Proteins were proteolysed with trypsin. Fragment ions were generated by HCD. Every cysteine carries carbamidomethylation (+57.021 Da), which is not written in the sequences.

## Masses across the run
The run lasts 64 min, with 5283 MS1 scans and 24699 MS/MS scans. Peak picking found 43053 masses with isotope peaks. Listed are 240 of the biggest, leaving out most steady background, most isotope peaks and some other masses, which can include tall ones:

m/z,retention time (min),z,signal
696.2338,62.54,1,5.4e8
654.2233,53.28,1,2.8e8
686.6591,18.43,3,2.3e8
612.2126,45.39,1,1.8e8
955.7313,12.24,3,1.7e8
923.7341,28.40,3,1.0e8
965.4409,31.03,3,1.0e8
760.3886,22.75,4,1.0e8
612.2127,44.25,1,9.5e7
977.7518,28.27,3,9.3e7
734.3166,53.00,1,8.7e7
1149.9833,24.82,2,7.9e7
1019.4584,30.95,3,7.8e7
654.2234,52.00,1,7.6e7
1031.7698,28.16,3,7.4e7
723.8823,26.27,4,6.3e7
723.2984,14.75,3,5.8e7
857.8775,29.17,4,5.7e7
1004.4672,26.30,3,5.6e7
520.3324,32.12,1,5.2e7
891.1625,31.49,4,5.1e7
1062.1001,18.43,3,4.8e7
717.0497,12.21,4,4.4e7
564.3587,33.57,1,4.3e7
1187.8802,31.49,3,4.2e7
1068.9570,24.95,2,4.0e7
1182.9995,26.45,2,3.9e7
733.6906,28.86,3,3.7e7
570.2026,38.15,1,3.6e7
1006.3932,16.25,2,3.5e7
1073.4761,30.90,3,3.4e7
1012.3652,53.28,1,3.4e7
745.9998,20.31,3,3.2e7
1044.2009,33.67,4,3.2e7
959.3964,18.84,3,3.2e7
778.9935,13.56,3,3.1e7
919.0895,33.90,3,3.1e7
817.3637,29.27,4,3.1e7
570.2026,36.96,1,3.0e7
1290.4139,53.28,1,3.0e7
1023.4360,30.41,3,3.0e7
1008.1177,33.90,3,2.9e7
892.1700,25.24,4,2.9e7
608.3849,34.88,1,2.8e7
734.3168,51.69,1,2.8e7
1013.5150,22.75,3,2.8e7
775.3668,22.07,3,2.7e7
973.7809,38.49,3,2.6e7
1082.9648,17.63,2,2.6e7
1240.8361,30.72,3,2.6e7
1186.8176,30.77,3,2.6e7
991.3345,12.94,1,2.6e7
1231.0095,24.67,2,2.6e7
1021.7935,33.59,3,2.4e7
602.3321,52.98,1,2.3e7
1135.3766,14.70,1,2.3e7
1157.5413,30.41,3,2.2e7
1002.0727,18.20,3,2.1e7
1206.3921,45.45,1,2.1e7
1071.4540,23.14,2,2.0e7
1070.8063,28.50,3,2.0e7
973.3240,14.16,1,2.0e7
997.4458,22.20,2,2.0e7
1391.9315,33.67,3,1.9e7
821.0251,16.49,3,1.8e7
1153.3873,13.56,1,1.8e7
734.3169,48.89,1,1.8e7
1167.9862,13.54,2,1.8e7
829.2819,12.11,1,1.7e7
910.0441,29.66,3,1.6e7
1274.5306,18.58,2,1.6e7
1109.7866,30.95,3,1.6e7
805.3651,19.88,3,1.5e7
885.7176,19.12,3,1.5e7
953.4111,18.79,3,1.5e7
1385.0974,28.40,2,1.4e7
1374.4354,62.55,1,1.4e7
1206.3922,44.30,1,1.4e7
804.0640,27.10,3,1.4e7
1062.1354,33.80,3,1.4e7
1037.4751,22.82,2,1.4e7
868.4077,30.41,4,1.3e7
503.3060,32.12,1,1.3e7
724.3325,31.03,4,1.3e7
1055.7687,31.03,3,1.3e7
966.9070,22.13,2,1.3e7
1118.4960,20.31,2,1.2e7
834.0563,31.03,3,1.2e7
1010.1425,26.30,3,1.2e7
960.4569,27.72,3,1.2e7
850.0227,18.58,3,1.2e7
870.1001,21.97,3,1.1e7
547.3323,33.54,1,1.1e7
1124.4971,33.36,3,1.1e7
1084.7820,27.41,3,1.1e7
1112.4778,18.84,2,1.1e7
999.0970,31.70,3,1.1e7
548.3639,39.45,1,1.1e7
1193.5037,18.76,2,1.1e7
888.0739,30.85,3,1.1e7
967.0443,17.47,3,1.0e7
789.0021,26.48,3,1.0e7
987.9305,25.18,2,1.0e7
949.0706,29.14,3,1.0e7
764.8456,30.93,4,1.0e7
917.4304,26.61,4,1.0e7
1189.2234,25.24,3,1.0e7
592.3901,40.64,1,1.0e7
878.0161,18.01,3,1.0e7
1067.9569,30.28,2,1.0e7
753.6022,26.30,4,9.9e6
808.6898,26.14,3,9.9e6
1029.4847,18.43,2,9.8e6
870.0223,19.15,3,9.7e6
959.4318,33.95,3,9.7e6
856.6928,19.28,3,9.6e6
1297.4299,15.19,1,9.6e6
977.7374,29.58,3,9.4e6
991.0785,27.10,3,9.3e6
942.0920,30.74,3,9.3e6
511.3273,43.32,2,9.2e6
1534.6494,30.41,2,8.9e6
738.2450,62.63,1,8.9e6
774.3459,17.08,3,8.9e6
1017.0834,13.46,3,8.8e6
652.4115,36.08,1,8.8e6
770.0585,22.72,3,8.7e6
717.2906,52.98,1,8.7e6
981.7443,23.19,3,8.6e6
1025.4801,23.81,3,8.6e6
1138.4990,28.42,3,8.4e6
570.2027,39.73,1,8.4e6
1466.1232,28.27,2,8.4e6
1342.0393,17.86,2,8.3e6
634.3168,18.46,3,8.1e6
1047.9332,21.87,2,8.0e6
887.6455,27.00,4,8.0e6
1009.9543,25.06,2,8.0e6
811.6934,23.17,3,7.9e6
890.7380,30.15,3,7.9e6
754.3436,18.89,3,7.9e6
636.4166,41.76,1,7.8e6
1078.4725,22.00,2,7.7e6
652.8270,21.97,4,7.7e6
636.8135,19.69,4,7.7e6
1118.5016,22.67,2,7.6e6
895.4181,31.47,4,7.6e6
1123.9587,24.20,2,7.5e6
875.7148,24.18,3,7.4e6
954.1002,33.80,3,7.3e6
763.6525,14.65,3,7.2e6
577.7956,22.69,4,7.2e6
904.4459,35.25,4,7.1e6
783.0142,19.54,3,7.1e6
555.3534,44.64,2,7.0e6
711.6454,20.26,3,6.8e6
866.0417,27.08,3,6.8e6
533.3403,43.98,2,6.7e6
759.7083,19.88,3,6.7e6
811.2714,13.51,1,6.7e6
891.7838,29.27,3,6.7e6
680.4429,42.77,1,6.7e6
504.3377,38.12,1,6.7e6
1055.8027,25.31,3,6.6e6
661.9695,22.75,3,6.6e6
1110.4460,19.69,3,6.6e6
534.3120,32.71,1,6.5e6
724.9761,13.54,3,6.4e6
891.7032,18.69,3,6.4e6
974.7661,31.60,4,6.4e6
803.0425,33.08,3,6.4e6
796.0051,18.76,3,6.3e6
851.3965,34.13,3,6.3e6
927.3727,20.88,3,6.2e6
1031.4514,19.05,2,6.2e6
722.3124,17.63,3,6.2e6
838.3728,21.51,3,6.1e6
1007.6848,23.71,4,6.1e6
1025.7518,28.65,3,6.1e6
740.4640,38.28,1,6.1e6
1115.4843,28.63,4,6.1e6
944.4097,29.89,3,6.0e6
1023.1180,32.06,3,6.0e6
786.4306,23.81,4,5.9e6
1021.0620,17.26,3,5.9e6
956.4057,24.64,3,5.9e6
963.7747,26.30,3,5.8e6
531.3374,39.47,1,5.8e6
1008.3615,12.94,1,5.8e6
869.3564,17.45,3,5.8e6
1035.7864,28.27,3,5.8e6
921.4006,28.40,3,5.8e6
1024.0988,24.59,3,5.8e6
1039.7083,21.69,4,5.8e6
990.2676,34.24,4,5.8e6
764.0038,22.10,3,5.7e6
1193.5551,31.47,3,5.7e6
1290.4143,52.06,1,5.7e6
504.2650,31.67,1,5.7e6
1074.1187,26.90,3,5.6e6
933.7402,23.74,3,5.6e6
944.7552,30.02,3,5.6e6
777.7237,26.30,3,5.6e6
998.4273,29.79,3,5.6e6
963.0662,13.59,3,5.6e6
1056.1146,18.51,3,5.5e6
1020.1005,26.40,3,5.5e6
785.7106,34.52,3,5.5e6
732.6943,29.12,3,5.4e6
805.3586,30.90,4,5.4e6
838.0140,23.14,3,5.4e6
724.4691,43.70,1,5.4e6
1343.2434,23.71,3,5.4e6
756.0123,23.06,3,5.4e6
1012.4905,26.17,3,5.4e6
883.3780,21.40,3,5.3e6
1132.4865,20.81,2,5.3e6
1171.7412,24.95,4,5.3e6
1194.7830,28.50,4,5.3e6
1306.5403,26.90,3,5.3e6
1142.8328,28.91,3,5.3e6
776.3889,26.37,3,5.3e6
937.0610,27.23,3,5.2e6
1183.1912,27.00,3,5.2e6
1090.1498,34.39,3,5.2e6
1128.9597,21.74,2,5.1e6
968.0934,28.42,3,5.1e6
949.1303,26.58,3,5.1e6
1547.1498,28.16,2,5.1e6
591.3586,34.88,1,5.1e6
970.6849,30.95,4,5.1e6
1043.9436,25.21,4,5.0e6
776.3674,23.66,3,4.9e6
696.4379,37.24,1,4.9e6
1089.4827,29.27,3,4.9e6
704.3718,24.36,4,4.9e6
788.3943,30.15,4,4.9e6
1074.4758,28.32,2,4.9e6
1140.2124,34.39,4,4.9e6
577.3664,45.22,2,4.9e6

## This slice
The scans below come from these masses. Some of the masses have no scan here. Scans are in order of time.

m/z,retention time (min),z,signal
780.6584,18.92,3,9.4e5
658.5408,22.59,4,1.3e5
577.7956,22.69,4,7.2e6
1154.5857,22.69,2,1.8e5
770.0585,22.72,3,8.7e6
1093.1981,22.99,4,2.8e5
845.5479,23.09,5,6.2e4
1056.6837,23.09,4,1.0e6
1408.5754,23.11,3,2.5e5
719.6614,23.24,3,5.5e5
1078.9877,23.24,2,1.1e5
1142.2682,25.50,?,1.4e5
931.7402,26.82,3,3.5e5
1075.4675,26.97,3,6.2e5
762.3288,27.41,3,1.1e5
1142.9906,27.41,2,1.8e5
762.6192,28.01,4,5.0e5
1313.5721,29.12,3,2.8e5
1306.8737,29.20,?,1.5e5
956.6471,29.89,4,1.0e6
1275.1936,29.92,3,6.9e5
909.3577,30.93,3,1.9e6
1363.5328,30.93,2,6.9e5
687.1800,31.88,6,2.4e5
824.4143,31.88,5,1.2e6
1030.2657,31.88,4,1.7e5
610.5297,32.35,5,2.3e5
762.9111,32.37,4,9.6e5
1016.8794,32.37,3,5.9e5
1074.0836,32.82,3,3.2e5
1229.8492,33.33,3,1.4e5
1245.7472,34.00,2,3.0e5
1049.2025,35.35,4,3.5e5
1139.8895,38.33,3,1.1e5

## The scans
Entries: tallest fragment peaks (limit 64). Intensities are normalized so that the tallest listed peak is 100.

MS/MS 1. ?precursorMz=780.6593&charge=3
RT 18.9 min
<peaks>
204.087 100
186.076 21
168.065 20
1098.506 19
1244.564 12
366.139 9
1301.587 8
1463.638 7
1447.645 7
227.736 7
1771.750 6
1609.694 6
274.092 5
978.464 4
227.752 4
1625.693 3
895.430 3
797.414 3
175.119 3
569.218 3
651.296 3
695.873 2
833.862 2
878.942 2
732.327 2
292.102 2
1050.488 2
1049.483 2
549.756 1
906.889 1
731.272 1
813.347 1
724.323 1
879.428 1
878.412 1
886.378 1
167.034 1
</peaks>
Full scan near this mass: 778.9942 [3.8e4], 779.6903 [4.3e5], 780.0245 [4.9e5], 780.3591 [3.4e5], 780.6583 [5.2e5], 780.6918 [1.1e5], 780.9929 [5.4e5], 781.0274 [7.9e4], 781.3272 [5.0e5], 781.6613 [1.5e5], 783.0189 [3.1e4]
Possible sequences: unassigned

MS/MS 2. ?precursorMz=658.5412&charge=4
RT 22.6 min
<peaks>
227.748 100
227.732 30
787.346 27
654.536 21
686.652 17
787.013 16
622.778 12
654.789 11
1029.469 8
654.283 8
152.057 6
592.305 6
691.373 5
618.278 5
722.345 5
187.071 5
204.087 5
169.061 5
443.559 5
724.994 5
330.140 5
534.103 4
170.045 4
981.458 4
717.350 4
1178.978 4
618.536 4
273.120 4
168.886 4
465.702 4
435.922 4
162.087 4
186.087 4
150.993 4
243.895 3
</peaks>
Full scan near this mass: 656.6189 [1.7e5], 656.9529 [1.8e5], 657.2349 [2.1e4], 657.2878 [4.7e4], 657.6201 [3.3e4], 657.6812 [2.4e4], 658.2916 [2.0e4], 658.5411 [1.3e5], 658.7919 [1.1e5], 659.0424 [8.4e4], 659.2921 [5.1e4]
Possible sequences:
  SGQGEDPSSDDLDKEQHDVTNTTR (0.90)
Annotation: 592.305 (y5), 691.373 (y6), 443.559 (y11(3+)), 722.345 (y12(2+)), 1029.469 (y18(2+)), 686.652 (y18(3+)), 724.994 (y19(3+)), 787.013 (y21(3+)), 273.120 (b3), 330.140 (b4), 654.283 (p-NH3(4+)), 654.536 (p-NH3(4+) iso1), 654.789 (p-NH3(4+) iso2), 787.346 (y21(3+) iso1)

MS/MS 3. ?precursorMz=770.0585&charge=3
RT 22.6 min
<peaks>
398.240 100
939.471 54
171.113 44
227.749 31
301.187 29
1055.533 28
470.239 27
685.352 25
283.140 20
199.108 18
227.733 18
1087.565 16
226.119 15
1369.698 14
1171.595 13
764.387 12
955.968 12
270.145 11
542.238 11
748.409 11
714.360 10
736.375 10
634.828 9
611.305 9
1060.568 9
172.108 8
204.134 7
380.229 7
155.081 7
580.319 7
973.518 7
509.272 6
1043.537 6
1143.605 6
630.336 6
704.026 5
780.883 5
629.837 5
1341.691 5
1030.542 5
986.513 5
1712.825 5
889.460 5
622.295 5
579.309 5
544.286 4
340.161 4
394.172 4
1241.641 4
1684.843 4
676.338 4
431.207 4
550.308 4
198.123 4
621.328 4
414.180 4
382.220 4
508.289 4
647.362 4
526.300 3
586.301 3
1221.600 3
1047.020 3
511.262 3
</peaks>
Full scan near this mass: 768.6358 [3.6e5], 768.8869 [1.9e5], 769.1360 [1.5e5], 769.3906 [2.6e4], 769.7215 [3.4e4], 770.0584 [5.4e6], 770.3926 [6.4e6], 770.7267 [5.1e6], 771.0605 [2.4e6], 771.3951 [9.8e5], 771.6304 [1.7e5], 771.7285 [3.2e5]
Possible sequences:
  TPPQRPAPQGGPGQPQGMQPPGK (0.99)
Annotation: 204.134 (y2), 301.187 (y3), 398.240 (y4), 526.300 (y5), 714.360 (y7), 939.471 (y9), 470.239 (y9(2+)), 1221.600 (y12), 611.305 (y12(2+)), 780.883 (y16(2+)), 1055.533 (y21(2+)), 704.026 (y21(3+)), 736.375 (y22(3+)), 199.108 (b2), 580.319 (b5), 748.409 (b7), 973.518 (b9), 1030.542 (b10), 1087.565 (b11), 544.286 (b11(2+)), 1241.641 (b13), 621.328 (b13(2+)), 1369.698 (b14), 685.352 (b14(2+)), 955.968 (b19(2+)), 380.229 (y4-H2O), 509.272 (y5-NH3), 1047.020 (y21-NH3(2+)), 171.113 (a2), 764.387 (p-NH3(3+)), 155.081 (internal-GP), 198.123 (internal-PQ-CO), 226.119 (internal-PQ), 283.140 (internal-PQG), 340.161 (internal-PQGG), 382.220 (internal-PQR), 414.180 (internal-PQGM), 542.238 (internal-PQGMQ), 550.308 (internal-PQRPA), 647.362 (internal-PPQRPA)

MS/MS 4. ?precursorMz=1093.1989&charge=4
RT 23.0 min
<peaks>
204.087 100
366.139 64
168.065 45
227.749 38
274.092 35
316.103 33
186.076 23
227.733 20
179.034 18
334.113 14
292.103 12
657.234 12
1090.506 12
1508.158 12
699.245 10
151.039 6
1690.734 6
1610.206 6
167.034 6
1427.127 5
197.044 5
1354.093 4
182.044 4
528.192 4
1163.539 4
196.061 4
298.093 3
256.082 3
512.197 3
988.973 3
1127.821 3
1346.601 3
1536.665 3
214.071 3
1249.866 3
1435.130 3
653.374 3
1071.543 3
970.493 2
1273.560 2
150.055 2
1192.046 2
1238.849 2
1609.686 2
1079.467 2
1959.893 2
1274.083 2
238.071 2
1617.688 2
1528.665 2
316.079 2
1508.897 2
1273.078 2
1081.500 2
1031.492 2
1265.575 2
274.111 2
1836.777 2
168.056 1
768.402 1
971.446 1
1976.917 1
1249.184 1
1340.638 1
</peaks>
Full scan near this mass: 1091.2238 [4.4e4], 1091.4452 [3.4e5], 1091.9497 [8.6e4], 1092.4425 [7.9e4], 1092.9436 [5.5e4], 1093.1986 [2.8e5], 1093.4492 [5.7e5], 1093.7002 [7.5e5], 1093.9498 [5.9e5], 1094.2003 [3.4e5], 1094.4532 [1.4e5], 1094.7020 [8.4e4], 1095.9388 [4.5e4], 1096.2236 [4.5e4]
Possible sequences:
  AQEAGYTN[+2391.8569]ATTTDQHGLAK with an M+1 precursor (0.90)
Annotation: 653.374 (y6), 768.402 (y7), 970.493 (y9), 1071.543 (y10), 1340.638 (y13-NH3), 168.065 (HexNAc-2H2O oxonium), 186.076 (HexNAc-H2O oxonium), 204.087 (HexNAc oxonium), 274.092 (NeuAc-H2O oxonium), 292.103 (NeuAc oxonium), 366.139 (HexHexNAc oxonium), 512.197 (HexHexNAcFuc oxonium), 528.192 (Hex2HexNAc oxonium), 657.234 (HexHexNAcNeuAc oxonium), 988.973 (Y0(2+)), 1090.506 (Y1(2+)), 1163.539 (Y1+Fuc(2+)), 1192.046 (Y2(2+)), 1273.078 (Y3(2+)), 1354.093 (Y4(2+)), 1435.130 (Y5(2+)), 1976.917 (Y0)

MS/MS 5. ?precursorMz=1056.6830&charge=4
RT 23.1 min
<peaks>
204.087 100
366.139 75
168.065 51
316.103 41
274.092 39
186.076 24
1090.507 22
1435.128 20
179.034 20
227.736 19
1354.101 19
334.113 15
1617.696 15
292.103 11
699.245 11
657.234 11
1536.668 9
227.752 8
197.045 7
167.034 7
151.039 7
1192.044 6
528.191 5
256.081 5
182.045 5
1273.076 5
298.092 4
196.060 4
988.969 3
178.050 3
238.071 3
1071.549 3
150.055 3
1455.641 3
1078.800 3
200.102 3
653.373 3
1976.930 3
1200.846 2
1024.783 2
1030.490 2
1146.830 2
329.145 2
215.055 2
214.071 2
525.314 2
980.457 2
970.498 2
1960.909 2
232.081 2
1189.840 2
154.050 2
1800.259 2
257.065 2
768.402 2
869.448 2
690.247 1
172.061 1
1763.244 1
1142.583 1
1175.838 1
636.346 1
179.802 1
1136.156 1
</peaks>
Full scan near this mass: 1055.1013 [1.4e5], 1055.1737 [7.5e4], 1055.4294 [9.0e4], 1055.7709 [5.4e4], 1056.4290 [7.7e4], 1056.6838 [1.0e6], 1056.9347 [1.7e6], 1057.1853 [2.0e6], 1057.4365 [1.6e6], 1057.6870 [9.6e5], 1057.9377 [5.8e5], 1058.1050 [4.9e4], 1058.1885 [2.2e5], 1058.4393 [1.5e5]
Possible sequences:
  AQEAGYTN[+2245.7990]ATTTDQHGLAK with an M+1 precursor (0.90)
Annotation: 525.314 (y5), 653.373 (y6), 768.402 (y7), 869.448 (y8), 970.498 (y9), 1071.549 (y10), 1142.583 (y11), 200.102 (b2), 329.145 (b3), 636.346 (y6-NH3), 168.065 (HexNAc-2H2O oxonium), 186.076 (HexNAc-H2O oxonium), 204.087 (HexNAc oxonium), 274.092 (NeuAc-H2O oxonium), 292.103 (NeuAc oxonium), 366.139 (HexHexNAc oxonium), 528.191 (Hex2HexNAc oxonium), 657.234 (HexHexNAcNeuAc oxonium), 988.969 (Y0(2+)), 1090.507 (Y1(2+)), 1192.044 (Y2(2+)), 1273.076 (Y3(2+)), 1354.101 (Y4(2+)), 1435.128 (Y5(2+)), 1976.930 (Y0)

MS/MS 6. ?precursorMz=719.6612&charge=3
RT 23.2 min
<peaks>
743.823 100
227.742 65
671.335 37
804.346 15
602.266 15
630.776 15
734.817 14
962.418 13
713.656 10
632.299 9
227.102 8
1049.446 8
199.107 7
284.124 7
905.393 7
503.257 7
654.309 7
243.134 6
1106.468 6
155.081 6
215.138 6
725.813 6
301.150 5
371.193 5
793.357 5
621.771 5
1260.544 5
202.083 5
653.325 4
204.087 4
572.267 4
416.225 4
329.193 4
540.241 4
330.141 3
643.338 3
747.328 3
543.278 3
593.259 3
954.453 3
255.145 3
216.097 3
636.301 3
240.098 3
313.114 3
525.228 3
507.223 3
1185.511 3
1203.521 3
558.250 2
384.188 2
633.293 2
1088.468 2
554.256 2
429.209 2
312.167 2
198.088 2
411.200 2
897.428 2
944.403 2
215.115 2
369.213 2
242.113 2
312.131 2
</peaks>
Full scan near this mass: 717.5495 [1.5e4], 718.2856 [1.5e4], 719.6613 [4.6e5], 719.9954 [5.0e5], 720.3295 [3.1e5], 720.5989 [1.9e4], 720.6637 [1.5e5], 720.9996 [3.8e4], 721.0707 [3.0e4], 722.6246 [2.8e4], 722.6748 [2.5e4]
Possible sequences:
  LEQSNVPEGPGSGTGDESSGPR (0.99)
Annotation: 329.193 (y3), 416.225 (y4), 503.257 (y5), 632.299 (y6), 747.328 (y7), 804.346 (y8), 905.393 (y9), 962.418 (y10), 1049.446 (y11), 525.228 (y11(2+)), 1106.468 (y12), 1203.521 (y13), 602.266 (y13(2+)), 1260.544 (y14), 630.776 (y14(2+)), 743.823 (y16(2+)), 793.357 (y17(2+)), 243.134 (b2), 371.193 (b3), 572.267 (b5), 671.335 (b6), 897.428 (b8), 954.453 (b9), 255.145 (y2-NH3), 312.167 (y3-NH3), 944.403 (y10-H2O), 1088.468 (y12-H2O), 1185.511 (y13-H2O), 593.259 (y13-H2O(2+)), 621.771 (y14-H2O(2+)), 734.817 (y16-H2O(2+)), 554.256 (b5-H2O), 653.325 (b6-H2O), 654.309 (b6-NH3), 215.138 (a2), 643.338 (a6), 713.656 (p-H2O(3+)), 155.081 (internal-GP), 198.088 (internal-QS-H2O), 199.107 (internal-PE-CO), 202.083 (internal-SN), 216.097 (internal-QS), 227.102 (internal-PE), 242.113 (internal-PGS), 284.124 (internal-PEG), 301.150 (internal-SNV), 312.131 (internal-QSN-H2O), 330.141 (internal-QSN), 429.209 (internal-QSNV)

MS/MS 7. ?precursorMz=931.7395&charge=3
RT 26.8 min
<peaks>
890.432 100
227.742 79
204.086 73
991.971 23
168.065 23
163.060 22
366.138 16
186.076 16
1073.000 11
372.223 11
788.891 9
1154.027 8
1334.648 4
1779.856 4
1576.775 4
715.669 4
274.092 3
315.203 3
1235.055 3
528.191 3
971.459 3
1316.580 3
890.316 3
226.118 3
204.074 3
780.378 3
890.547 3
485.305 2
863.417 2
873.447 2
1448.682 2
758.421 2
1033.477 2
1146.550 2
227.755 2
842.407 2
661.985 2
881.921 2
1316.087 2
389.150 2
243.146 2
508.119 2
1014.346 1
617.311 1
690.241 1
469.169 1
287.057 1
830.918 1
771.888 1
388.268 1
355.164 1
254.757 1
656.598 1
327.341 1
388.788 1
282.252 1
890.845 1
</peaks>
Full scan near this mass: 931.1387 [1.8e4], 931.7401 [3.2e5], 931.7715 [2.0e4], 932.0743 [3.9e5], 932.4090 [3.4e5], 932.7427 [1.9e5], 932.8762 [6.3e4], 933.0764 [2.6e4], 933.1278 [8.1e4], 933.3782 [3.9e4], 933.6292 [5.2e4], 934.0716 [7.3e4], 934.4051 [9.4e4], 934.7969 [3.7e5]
Possible sequences:
  KN[+1216.4229]STLCDLCIGPAK (0.90)
Annotation: 315.203 (y3), 372.223 (y4), 485.305 (y5), 758.421 (y7), 873.447 (y8), 1033.477 (y9), 1146.550 (y10), 1334.648 (y12), 1448.682 (y13), 243.146 (b2), 226.118 (b2-NH3), 168.065 (HexNAc-2H2O oxonium), 186.076 (HexNAc-H2O oxonium), 204.086 (HexNAc oxonium), 366.138 (HexHexNAc oxonium), 528.191 (Hex2HexNAc oxonium), 715.669 (Y3(3+)), 788.891 (Y0(2+)), 890.432 (Y1(2+)), 991.971 (Y2(2+)), 1073.000 (Y3(2+)), 1154.027 (Y4(2+)), 1235.055 (Y5(2+)), 1576.775 (Y0), 1779.856 (Y1), 389.150 (internal-LCD)

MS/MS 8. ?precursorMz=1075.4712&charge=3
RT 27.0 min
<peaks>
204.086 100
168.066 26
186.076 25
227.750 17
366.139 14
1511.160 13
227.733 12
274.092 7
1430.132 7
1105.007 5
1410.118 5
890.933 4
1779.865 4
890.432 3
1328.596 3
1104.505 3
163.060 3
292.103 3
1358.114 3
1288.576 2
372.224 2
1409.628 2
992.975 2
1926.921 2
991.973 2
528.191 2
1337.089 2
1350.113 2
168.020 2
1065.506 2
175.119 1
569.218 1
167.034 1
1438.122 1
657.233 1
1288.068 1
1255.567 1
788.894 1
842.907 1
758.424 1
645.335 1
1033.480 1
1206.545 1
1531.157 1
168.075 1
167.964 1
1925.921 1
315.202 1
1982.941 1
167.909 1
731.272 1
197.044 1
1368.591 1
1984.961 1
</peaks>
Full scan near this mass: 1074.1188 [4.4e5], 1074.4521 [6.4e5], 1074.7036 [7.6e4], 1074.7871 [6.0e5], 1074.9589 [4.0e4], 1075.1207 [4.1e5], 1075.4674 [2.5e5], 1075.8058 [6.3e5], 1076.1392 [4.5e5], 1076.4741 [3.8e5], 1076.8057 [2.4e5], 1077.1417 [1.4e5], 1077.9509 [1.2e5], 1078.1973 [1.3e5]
Possible sequences:
  KNSTLCDLCIGPAK carrying about 1648 Da of N-glycan of unsettled composition (0.90)
Annotation: 315.202 (y3), 372.224 (y4), 645.335 (y6), 758.424 (y7), 1033.480 (y9), 168.066 (HexNAc-2H2O oxonium), 186.076 (HexNAc-H2O oxonium), 204.086 (HexNAc oxonium), 366.139 (HexHexNAc oxonium), 528.191 (Hex2HexNAc oxonium), 788.894 (Y0(2+)), 890.432 (Y1(2+)), 991.973 (Y2(2+)), 1779.865 (Y1), 1925.921 (Y1+Fuc), 1982.941 (Y2), 890.933 (Y1(2+) iso1), 1926.921 (Y1+Fuc iso1)

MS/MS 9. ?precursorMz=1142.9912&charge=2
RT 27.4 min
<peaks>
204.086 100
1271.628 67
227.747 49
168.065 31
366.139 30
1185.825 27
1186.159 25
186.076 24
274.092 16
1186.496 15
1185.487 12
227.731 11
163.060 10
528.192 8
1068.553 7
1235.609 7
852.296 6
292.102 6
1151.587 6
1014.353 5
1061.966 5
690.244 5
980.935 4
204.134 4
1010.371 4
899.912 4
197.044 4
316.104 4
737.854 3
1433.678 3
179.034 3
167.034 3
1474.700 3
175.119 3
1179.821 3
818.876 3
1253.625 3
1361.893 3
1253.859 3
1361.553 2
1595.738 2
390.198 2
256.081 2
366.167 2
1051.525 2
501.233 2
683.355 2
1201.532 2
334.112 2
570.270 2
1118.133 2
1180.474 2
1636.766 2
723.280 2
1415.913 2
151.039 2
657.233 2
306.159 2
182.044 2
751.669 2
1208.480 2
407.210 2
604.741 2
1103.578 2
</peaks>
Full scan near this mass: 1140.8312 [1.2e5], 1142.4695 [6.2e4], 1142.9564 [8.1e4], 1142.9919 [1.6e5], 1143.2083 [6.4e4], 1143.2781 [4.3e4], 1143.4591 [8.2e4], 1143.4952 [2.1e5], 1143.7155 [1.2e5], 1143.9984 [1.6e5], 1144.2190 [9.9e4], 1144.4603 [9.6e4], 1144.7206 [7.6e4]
Possible sequences:
  NGTILYTMR with an N-glycan of about 1216 Da, composition not settled (0.90)
Annotation: 175.119 (y1), 306.159 (y2), 407.210 (y3), 570.270 (y4), 683.355 (y5), 168.065 (HexNAc-2H2O oxonium), 186.076 (HexNAc-H2O oxonium), 204.086 (HexNAc oxonium), 366.139 (HexHexNAc oxonium), 528.192 (Hex2HexNAc oxonium), 737.854 (Y2(2+)), 818.876 (Y3(2+)), 899.912 (Y4(2+)), 980.935 (Y5(2+)), 1068.553 (Y0), 1271.628 (Y1), 1474.700 (Y2), 1636.766 (Y3)

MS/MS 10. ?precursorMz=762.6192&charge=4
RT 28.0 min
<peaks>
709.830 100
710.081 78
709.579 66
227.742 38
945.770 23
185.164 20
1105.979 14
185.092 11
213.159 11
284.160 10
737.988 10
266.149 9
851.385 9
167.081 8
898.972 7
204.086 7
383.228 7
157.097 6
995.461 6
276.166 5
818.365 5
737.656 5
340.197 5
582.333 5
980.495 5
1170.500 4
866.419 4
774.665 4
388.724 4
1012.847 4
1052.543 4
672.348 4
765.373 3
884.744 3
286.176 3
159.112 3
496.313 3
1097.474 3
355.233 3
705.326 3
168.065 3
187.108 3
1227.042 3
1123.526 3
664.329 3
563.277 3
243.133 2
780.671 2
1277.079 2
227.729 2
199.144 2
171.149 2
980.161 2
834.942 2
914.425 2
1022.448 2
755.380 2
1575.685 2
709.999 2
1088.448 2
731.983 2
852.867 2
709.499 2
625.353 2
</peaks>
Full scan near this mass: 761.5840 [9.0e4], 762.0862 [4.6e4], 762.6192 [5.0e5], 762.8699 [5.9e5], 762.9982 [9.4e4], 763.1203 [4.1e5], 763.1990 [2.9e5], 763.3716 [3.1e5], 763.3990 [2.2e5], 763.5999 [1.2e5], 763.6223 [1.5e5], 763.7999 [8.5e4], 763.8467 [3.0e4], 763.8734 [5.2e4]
Possible sequences:
  VIPSVVIEPASNHEGEEHQETTTGTETR (0.99)
Annotation: 276.166 (y2), 563.277 (y5), 664.329 (y6), 765.373 (y7), 866.419 (y8), 995.461 (y9), 1123.526 (y10), 1575.685 (y14), 852.867 (y15(2+)), 1105.979 (y20(2+)), 737.656 (y20(3+)), 1170.500 (y21(2+)), 780.671 (y21(3+)), 1227.042 (y22(2+)), 818.365 (y22(3+)), 851.385 (y23(3+)), 945.770 (y26(3+)), 709.579 (y26(4+)), 213.159 (b2), 496.313 (b5), 1097.474 (y20-NH3(2+)), 185.164 (a2), 266.149 (internal-PSV-H2O), 284.160 (internal-PSV), 286.176 (internal-SVV), 383.228 (internal-PSVV), 625.353 (internal-PSVVIE), 709.830 (y26(4+) iso1), 710.081 (y26(4+) iso2), 737.988 (y20(3+) iso1)

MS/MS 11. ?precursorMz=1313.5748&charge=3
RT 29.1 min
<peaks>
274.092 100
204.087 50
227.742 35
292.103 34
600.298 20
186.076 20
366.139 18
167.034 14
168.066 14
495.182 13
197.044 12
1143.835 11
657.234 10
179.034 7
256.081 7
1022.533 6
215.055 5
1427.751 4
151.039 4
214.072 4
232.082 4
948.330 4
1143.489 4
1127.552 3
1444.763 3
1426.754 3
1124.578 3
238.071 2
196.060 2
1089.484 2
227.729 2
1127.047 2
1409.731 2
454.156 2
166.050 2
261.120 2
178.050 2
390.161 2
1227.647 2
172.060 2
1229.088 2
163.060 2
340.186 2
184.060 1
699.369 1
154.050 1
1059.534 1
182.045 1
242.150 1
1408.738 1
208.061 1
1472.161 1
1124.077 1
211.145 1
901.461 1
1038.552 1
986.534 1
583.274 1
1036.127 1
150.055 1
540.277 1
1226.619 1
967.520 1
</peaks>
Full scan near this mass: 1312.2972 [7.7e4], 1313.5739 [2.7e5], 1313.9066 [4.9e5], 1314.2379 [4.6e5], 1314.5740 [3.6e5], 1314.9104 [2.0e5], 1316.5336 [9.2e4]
Possible sequences: not identified

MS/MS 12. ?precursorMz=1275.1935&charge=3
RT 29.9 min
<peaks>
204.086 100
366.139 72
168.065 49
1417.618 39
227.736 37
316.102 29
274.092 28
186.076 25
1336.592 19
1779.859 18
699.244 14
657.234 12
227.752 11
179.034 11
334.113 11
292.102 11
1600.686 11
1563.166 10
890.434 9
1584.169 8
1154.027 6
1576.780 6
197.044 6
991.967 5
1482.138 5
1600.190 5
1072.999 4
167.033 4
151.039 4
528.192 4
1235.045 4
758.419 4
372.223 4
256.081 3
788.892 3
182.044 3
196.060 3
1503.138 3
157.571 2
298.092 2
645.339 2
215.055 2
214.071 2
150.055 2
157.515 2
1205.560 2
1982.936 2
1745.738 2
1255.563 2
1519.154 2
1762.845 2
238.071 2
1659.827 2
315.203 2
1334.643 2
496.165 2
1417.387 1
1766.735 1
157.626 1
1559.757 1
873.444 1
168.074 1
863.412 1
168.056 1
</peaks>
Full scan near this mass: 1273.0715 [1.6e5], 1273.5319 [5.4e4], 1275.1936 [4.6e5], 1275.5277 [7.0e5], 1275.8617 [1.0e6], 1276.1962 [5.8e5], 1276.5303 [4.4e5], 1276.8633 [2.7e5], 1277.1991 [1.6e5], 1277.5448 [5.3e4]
Possible sequences:
  KN[+2245.7990]STLCDLCIGPAK with an M+1 precursor (0.90)
Annotation: 315.203 (y3), 372.223 (y4), 645.339 (y6), 758.419 (y7), 873.444 (y8), 1334.643 (y12), 1205.560 (b10), 168.065 (HexNAc-2H2O oxonium), 186.076 (HexNAc-H2O oxonium), 204.086 (HexNAc oxonium), 274.092 (NeuAc-H2O oxonium), 292.102 (NeuAc oxonium), 366.139 (HexHexNAc oxonium), 528.192 (Hex2HexNAc oxonium), 657.234 (HexHexNAcNeuAc oxonium), 788.892 (Y0(2+)), 890.434 (Y1(2+)), 991.967 (Y2(2+)), 1072.999 (Y3(2+)), 1154.027 (Y4(2+)), 1235.045 (Y5(2+)), 1576.780 (Y0), 1779.859 (Y1), 1982.936 (Y2)

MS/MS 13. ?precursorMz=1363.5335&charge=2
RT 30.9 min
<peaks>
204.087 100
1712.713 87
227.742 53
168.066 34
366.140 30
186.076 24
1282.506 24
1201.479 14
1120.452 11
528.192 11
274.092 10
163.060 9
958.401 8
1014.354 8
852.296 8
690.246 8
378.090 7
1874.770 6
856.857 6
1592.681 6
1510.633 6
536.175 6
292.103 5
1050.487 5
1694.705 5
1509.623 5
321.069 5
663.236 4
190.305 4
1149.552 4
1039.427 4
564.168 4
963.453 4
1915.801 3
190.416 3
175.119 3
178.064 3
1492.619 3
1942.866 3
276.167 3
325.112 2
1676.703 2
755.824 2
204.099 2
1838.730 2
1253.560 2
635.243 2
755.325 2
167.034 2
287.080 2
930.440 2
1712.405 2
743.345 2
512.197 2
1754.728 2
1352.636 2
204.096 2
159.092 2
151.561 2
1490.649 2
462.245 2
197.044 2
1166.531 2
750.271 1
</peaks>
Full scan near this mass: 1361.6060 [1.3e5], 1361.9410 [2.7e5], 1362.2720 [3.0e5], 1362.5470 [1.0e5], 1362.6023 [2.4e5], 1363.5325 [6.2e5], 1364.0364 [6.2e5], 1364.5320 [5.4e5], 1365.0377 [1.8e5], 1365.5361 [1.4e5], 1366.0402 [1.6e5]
Possible sequences:
  CCGWVSPSNWTR carrying about 1216 Da of N-glycan of unsettled composition (0.90)
Annotation: 175.119 (y1), 276.167 (y2), 462.245 (y3), 321.069 (b2), 378.090 (b3), 564.168 (b4), 663.236 (b5), 750.271 (b6), 743.345 (y6-NH3), 536.175 (a4), 635.243 (a5), 168.066 (HexNAc-2H2O oxonium), 186.076 (HexNAc-H2O oxonium), 204.087 (HexNAc oxonium), 366.140 (HexHexNAc oxonium), 528.192 (Hex2HexNAc oxonium), 755.325 (Y0(2+)), 856.857 (Y1(2+)), 958.401 (Y2(2+)), 1039.427 (Y3(2+)), 1120.452 (Y4(2+)), 1201.479 (Y5(2+)), 1509.623 (Y0), 1712.713 (Y1), 1915.801 (Y2), 159.092 (imm. W), 755.824 (Y0(2+) iso1), 1510.633 (Y0 iso1)

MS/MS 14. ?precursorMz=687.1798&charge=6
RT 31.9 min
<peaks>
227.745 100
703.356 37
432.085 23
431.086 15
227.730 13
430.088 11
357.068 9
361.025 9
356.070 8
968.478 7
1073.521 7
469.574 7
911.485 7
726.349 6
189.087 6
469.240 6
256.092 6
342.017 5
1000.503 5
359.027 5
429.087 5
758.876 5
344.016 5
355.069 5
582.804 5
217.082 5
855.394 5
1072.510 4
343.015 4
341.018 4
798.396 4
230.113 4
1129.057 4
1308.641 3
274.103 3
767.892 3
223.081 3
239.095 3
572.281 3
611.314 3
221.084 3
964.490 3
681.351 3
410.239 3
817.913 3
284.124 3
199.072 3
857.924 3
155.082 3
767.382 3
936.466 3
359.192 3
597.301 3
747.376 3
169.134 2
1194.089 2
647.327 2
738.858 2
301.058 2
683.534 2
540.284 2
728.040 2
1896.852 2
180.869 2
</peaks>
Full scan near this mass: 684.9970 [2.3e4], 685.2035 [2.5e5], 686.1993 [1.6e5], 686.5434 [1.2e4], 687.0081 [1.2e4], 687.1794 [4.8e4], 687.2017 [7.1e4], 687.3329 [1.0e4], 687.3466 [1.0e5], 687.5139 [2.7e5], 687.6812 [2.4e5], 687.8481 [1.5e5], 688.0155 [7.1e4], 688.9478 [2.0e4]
Possible sequences:
  DTGLGEKPLPADATEQGHPSAAIQVTQPSGPVLEGEHVER (0.90)
Annotation: 540.284 (y4), 726.349 (y6), 855.394 (y7), 968.478 (y8), 582.804 (y10(2+)), 611.314 (y11(2+)), 1308.641 (y12), 703.356 (y13(2+)), 469.240 (y13(3+)), 767.382 (y14(2+)), 817.913 (y15(2+)), 217.082 (b2), 274.103 (b3), 798.396 (b8), 911.485 (b9), 1072.510 (b22(2+)), 1129.057 (b23(2+)), 758.876 (y14-NH3(2+)), 199.072 (b2-H2O), 256.092 (b3-H2O), 189.087 (a2), 230.113 (internal-SAA), 284.124 (internal-PAD), 469.574 (y13(3+) iso1)

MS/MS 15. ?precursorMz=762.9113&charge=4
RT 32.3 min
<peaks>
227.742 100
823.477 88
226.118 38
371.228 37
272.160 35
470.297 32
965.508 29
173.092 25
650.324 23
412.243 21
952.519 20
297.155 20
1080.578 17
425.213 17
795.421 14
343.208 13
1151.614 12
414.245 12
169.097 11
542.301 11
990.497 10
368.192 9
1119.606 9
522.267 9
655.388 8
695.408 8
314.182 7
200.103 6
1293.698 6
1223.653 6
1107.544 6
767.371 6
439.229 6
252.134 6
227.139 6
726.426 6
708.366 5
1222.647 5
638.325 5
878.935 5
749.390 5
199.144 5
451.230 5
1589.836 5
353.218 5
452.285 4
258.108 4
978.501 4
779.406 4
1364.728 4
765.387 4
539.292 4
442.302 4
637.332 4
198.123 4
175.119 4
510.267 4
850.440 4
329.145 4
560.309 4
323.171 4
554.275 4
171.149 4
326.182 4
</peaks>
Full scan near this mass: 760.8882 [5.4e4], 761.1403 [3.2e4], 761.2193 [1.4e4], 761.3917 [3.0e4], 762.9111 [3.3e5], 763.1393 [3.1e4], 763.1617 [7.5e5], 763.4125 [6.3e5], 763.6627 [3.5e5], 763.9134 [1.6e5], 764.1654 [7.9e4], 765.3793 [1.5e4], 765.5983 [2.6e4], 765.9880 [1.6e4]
Possible sequences:
  TAVVVPQPQAQPATAPQAAAAQEPAIQAPAR (0.99)
Annotation: 175.119 (y1), 343.208 (y3), 414.245 (y4), 542.301 (y5), 655.388 (y6), 726.426 (y7), 823.477 (y8), 412.243 (y8(2+)), 952.519 (y9), 1080.578 (y10), 1151.614 (y11), 1222.647 (y12), 1293.698 (y13), 1364.728 (y14), 1589.836 (y16), 795.421 (y16(2+)), 965.508 (y20(2+)), 173.092 (b2), 272.160 (b3), 371.228 (b4), 470.297 (b5), 695.408 (b7), 1119.606 (b11), 326.182 (y3-NH3), 353.218 (b4-H2O), 452.285 (b5-H2O), 442.302 (a5), 169.097 (internal-PA), 171.149 (internal-VV-CO), 198.123 (internal-PQ-CO), 199.144 (internal-VV), 200.103 (internal-QA), 226.118 (internal-PQ), 258.108 (internal-QE), 297.155 (internal-PQA), 323.171 (internal-PQP), 329.145 (internal-AQE), 368.192 (internal-AQPA), 425.213 (internal-QPQA), 439.229 (internal-PQAAA), 451.230 (internal-PQPQ), 510.267 (internal-PQAAAA), 522.267 (internal-PQPQA), 650.324 (internal-PQPQAQ), 1223.653 (y12 iso1)

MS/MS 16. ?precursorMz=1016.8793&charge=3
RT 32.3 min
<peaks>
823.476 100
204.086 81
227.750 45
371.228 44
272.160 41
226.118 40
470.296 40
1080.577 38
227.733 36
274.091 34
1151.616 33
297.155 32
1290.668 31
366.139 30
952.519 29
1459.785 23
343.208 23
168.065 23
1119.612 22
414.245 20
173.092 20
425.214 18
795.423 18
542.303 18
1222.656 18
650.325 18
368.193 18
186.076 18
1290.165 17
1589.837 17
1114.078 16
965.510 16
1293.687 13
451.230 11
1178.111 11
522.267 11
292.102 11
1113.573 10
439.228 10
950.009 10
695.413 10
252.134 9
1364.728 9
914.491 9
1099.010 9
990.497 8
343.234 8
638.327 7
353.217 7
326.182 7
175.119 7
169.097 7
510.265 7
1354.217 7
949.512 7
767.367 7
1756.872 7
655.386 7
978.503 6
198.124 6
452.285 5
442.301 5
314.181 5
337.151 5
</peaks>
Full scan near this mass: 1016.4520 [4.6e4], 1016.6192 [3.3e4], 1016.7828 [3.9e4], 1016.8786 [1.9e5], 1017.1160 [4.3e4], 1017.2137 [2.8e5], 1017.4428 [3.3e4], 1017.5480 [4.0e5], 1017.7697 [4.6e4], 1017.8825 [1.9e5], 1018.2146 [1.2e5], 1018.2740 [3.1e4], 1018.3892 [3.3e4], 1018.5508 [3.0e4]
The same neutral mass as scan 15, in a different charge state and at about the same time. The peaks in common include scan 15's y10, y11, y12, y13, y14, y16, y16(2+) and y20(2+).
Possible sequences:
  TAVVVPQPQAQPATAPQAAAAQEPAIQAPAR (0.99)
Annotation: 175.119 (y1), 343.208 (y3), 414.245 (y4), 542.303 (y5), 655.386 (y6), 823.476 (y8), 952.519 (y9), 1080.577 (y10), 1151.616 (y11), 1222.656 (y12), 1293.687 (y13), 1364.728 (y14), 1589.837 (y16), 795.423 (y16(2+)), 965.510 (y20(2+)), 1290.165 (y26(2+)), 173.092 (b2), 272.160 (b3), 371.228 (b4), 470.296 (b5), 695.413 (b7), 1119.612 (b11), 1459.785 (b15), 326.182 (y3-NH3), 353.217 (b4-H2O), 452.285 (b5-H2O), 343.234 (a4), 442.301 (a5), 169.097 (internal-PA), 198.124 (internal-PQ-CO), 226.118 (internal-PQ), 297.155 (internal-PQA), 368.193 (internal-AQPA), 425.214 (internal-QPQA), 439.228 (internal-PQAAA), 451.230 (internal-PQPQ), 510.265 (internal-PQAAAA), 522.267 (internal-PQPQA), 650.325 (internal-PQPQAQ), 1290.668 (y26(2+) iso1)

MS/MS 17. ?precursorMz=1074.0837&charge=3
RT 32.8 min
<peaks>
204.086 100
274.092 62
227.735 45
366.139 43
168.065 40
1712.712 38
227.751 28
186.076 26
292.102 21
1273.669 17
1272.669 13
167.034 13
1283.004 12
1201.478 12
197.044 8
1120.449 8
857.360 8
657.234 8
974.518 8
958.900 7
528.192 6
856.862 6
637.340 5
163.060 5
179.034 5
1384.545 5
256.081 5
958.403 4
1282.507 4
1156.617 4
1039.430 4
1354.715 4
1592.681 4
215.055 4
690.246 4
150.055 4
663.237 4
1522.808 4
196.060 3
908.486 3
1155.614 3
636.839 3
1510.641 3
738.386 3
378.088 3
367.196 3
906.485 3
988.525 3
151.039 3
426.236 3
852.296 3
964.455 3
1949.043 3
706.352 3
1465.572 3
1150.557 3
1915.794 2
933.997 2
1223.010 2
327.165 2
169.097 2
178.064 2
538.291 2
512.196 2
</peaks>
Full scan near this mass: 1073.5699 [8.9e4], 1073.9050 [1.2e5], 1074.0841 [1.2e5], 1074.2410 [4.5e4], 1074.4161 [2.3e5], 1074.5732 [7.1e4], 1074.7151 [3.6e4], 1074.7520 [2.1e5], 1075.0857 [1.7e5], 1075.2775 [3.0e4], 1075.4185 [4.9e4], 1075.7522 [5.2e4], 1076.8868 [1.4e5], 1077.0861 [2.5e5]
Possible sequences: none found

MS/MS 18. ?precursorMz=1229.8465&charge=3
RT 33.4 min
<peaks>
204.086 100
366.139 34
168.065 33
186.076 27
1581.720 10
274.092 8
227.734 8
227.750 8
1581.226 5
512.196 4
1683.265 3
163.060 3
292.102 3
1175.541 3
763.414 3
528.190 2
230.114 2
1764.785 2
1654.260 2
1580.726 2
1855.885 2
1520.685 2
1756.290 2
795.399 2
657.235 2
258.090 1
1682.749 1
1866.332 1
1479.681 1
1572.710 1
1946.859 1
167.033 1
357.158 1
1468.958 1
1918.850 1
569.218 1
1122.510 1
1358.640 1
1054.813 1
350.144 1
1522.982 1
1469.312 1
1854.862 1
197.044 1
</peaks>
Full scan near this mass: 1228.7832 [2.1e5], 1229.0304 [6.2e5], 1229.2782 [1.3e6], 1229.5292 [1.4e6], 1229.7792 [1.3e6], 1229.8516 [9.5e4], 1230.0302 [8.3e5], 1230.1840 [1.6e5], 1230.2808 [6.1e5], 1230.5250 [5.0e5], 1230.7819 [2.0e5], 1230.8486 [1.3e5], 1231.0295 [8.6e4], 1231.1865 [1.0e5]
Possible sequences: none found

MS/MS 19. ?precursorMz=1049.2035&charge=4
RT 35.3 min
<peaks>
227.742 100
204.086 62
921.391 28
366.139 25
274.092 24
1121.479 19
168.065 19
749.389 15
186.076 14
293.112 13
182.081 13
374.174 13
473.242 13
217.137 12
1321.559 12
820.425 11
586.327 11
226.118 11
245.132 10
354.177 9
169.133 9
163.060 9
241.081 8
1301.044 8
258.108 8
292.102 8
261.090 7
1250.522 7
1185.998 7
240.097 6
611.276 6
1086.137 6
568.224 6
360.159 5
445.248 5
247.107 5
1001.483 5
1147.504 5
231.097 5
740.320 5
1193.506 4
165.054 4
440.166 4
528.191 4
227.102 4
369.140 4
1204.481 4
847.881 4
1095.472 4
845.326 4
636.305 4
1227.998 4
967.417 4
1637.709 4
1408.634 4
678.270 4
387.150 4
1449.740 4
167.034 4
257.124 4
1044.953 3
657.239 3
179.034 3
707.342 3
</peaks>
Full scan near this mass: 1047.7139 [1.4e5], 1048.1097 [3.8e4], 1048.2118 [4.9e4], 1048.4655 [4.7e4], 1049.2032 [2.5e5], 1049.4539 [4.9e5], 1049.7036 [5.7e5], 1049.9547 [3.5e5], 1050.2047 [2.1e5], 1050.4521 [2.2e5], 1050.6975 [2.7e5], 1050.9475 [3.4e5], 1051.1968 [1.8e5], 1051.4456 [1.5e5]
Possible sequences:
  LMEVLYASDEQEGQTEEPEVEEQTHDQQPQQQEEY (0.90)
Annotation: 182.081 (y1), 440.166 (y3), 568.224 (y4), 921.391 (y7), 1121.479 (y18(2+)), 1185.998 (y19(2+)), 1250.522 (y20(2+)), 1301.044 (y21(2+)), 245.132 (b2), 374.174 (b3), 473.242 (b4), 586.327 (b5), 749.389 (b6), 820.425 (b7), 1408.634 (b12), 293.112 (y2-H2O), 678.270 (y5-H2O), 217.137 (a2), 445.248 (a4), 1044.953 (p-NH3(4+)), 354.177 (internal-QQP), 360.159 (internal-MEV), 369.140 (internal-EQE-H2O), 387.150 (internal-EQE), 611.276 (internal-PQQQE), 740.320 (internal-PQQQEE)

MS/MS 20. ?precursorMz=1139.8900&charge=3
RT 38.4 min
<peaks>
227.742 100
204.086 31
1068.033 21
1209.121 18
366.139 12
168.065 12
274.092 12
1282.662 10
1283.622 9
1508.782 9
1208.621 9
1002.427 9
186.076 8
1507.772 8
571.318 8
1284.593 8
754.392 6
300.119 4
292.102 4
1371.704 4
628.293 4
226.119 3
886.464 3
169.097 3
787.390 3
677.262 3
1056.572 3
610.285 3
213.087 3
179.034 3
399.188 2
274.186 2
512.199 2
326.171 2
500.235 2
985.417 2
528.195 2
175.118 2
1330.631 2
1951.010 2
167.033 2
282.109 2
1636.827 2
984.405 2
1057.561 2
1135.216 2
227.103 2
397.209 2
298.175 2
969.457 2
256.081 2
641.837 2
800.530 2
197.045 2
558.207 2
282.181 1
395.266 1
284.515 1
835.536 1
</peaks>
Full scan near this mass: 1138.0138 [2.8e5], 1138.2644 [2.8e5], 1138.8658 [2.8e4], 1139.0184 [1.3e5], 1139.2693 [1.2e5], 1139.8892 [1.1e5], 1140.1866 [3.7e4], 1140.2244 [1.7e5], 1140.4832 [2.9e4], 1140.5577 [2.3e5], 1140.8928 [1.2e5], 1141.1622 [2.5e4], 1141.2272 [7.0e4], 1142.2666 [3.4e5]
Possible sequences:
  EESTETPDIPAIPSDVTQPQPEAVVSEPAEVR (0.90)
Annotation: 175.118 (y1), 274.186 (y2), 571.318 (y5), 787.390 (y7), 886.464 (y8), 1056.572 (y10), 1282.662 (y12), 641.837 (y12(2+)), 1507.772 (y14), 754.392 (y14(2+)), 1068.033 (y20(2+)), 1208.621 (y23(2+)), 677.262 (b6), 1002.427 (b9), 558.207 (b5-H2O), 984.405 (b9-H2O), 282.109 (internal-PSD-H2O), 282.181 (internal-IPA), 298.175 (internal-IPS), 300.119 (internal-PSD), 326.171 (internal-PDI), 395.266 (internal-IPAI), 397.209 (internal-DIPA), 399.188 (internal-PSDV), 500.235 (internal-PSDVT), 628.293 (internal-PSDVTQ), 985.417 (b9-H2O iso1), 1209.121 (y23(2+) iso1), 1508.782 (y14 iso1)

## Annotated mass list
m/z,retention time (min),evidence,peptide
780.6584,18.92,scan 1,unknown
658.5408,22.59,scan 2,SGQGEDPSSDDLDKEQHDVTNTTR
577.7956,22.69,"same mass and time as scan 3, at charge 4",TPPQRPAPQGGPGQPQGMQPPGK
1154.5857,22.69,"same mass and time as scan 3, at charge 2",TPPQRPAPQGGPGQPQGMQPPGK
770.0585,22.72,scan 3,TPPQRPAPQGGPGQPQGMQPPGK
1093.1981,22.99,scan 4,AQEAGYTN[+2391.8569]ATTTDQHGLAK with an M+1 precursor
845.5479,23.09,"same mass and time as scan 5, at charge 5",AQEAGYTN[+2245.7990]ATTTDQHGLAK with an M+1 precursor
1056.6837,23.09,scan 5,AQEAGYTN[+2245.7990]ATTTDQHGLAK with an M+1 precursor
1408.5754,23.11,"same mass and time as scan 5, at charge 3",AQEAGYTN[+2245.7990]ATTTDQHGLAK with an M+1 precursor
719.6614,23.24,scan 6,LEQSNVPEGPGSGTGDESSGPR
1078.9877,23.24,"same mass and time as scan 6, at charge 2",LEQSNVPEGPGSGTGDESSGPR
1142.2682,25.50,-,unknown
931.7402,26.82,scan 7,KN[+1216.4229]STLCDLCIGPAK
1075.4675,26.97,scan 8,"KNSTLCDLCIGPAK with an N-glycan of about 1648 Da, composition not settled"
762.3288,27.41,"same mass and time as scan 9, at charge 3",NGTILYTMR plus an N-glycan near 1216 Da; its composition is open
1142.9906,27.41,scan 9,"NGTILYTMR, glycosylated (about 1216 Da of glycan, composition uncertain)"
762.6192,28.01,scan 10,VIPSVVIEPASNHEGEEHQETTTGTETR
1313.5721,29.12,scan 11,unknown
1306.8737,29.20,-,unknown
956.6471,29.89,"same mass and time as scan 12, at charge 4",KN[+2245.7990]STLCDLCIGPAK with an M+1 precursor
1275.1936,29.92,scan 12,KN[+2245.7990]STLCDLCIGPAK with an M+1 precursor
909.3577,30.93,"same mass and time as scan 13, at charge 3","CCGWVSPSNWTR with an N-glycan of about 1216 Da, composition not settled"
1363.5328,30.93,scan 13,"CCGWVSPSNWTR, glycosylated (about 1216 Da of glycan, composition uncertain)"
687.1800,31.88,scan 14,DTGLGEKPLPADATEQGHPSAAIQVTQPSGPVLEGEHVER
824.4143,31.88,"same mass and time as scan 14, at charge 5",DTGLGEKPLPADATEQGHPSAAIQVTQPSGPVLEGEHVER
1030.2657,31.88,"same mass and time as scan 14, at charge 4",DTGLGEKPLPADATEQGHPSAAIQVTQPSGPVLEGEHVER
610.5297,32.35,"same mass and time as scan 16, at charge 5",TAVVVPQPQAQPATAPQAAAAQEPAIQAPAR
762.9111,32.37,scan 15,TAVVVPQPQAQPATAPQAAAAQEPAIQAPAR
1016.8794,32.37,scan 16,TAVVVPQPQAQPATAPQAAAAQEPAIQAPAR
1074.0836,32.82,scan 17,unknown
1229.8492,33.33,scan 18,unknown
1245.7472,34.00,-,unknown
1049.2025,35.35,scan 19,LMEVLYASDEQEGQTEEPEVEEQTHDQQPQQQEEY
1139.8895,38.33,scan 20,EESTETPDIPAIPSDVTQPQPEAVVSEPAEVR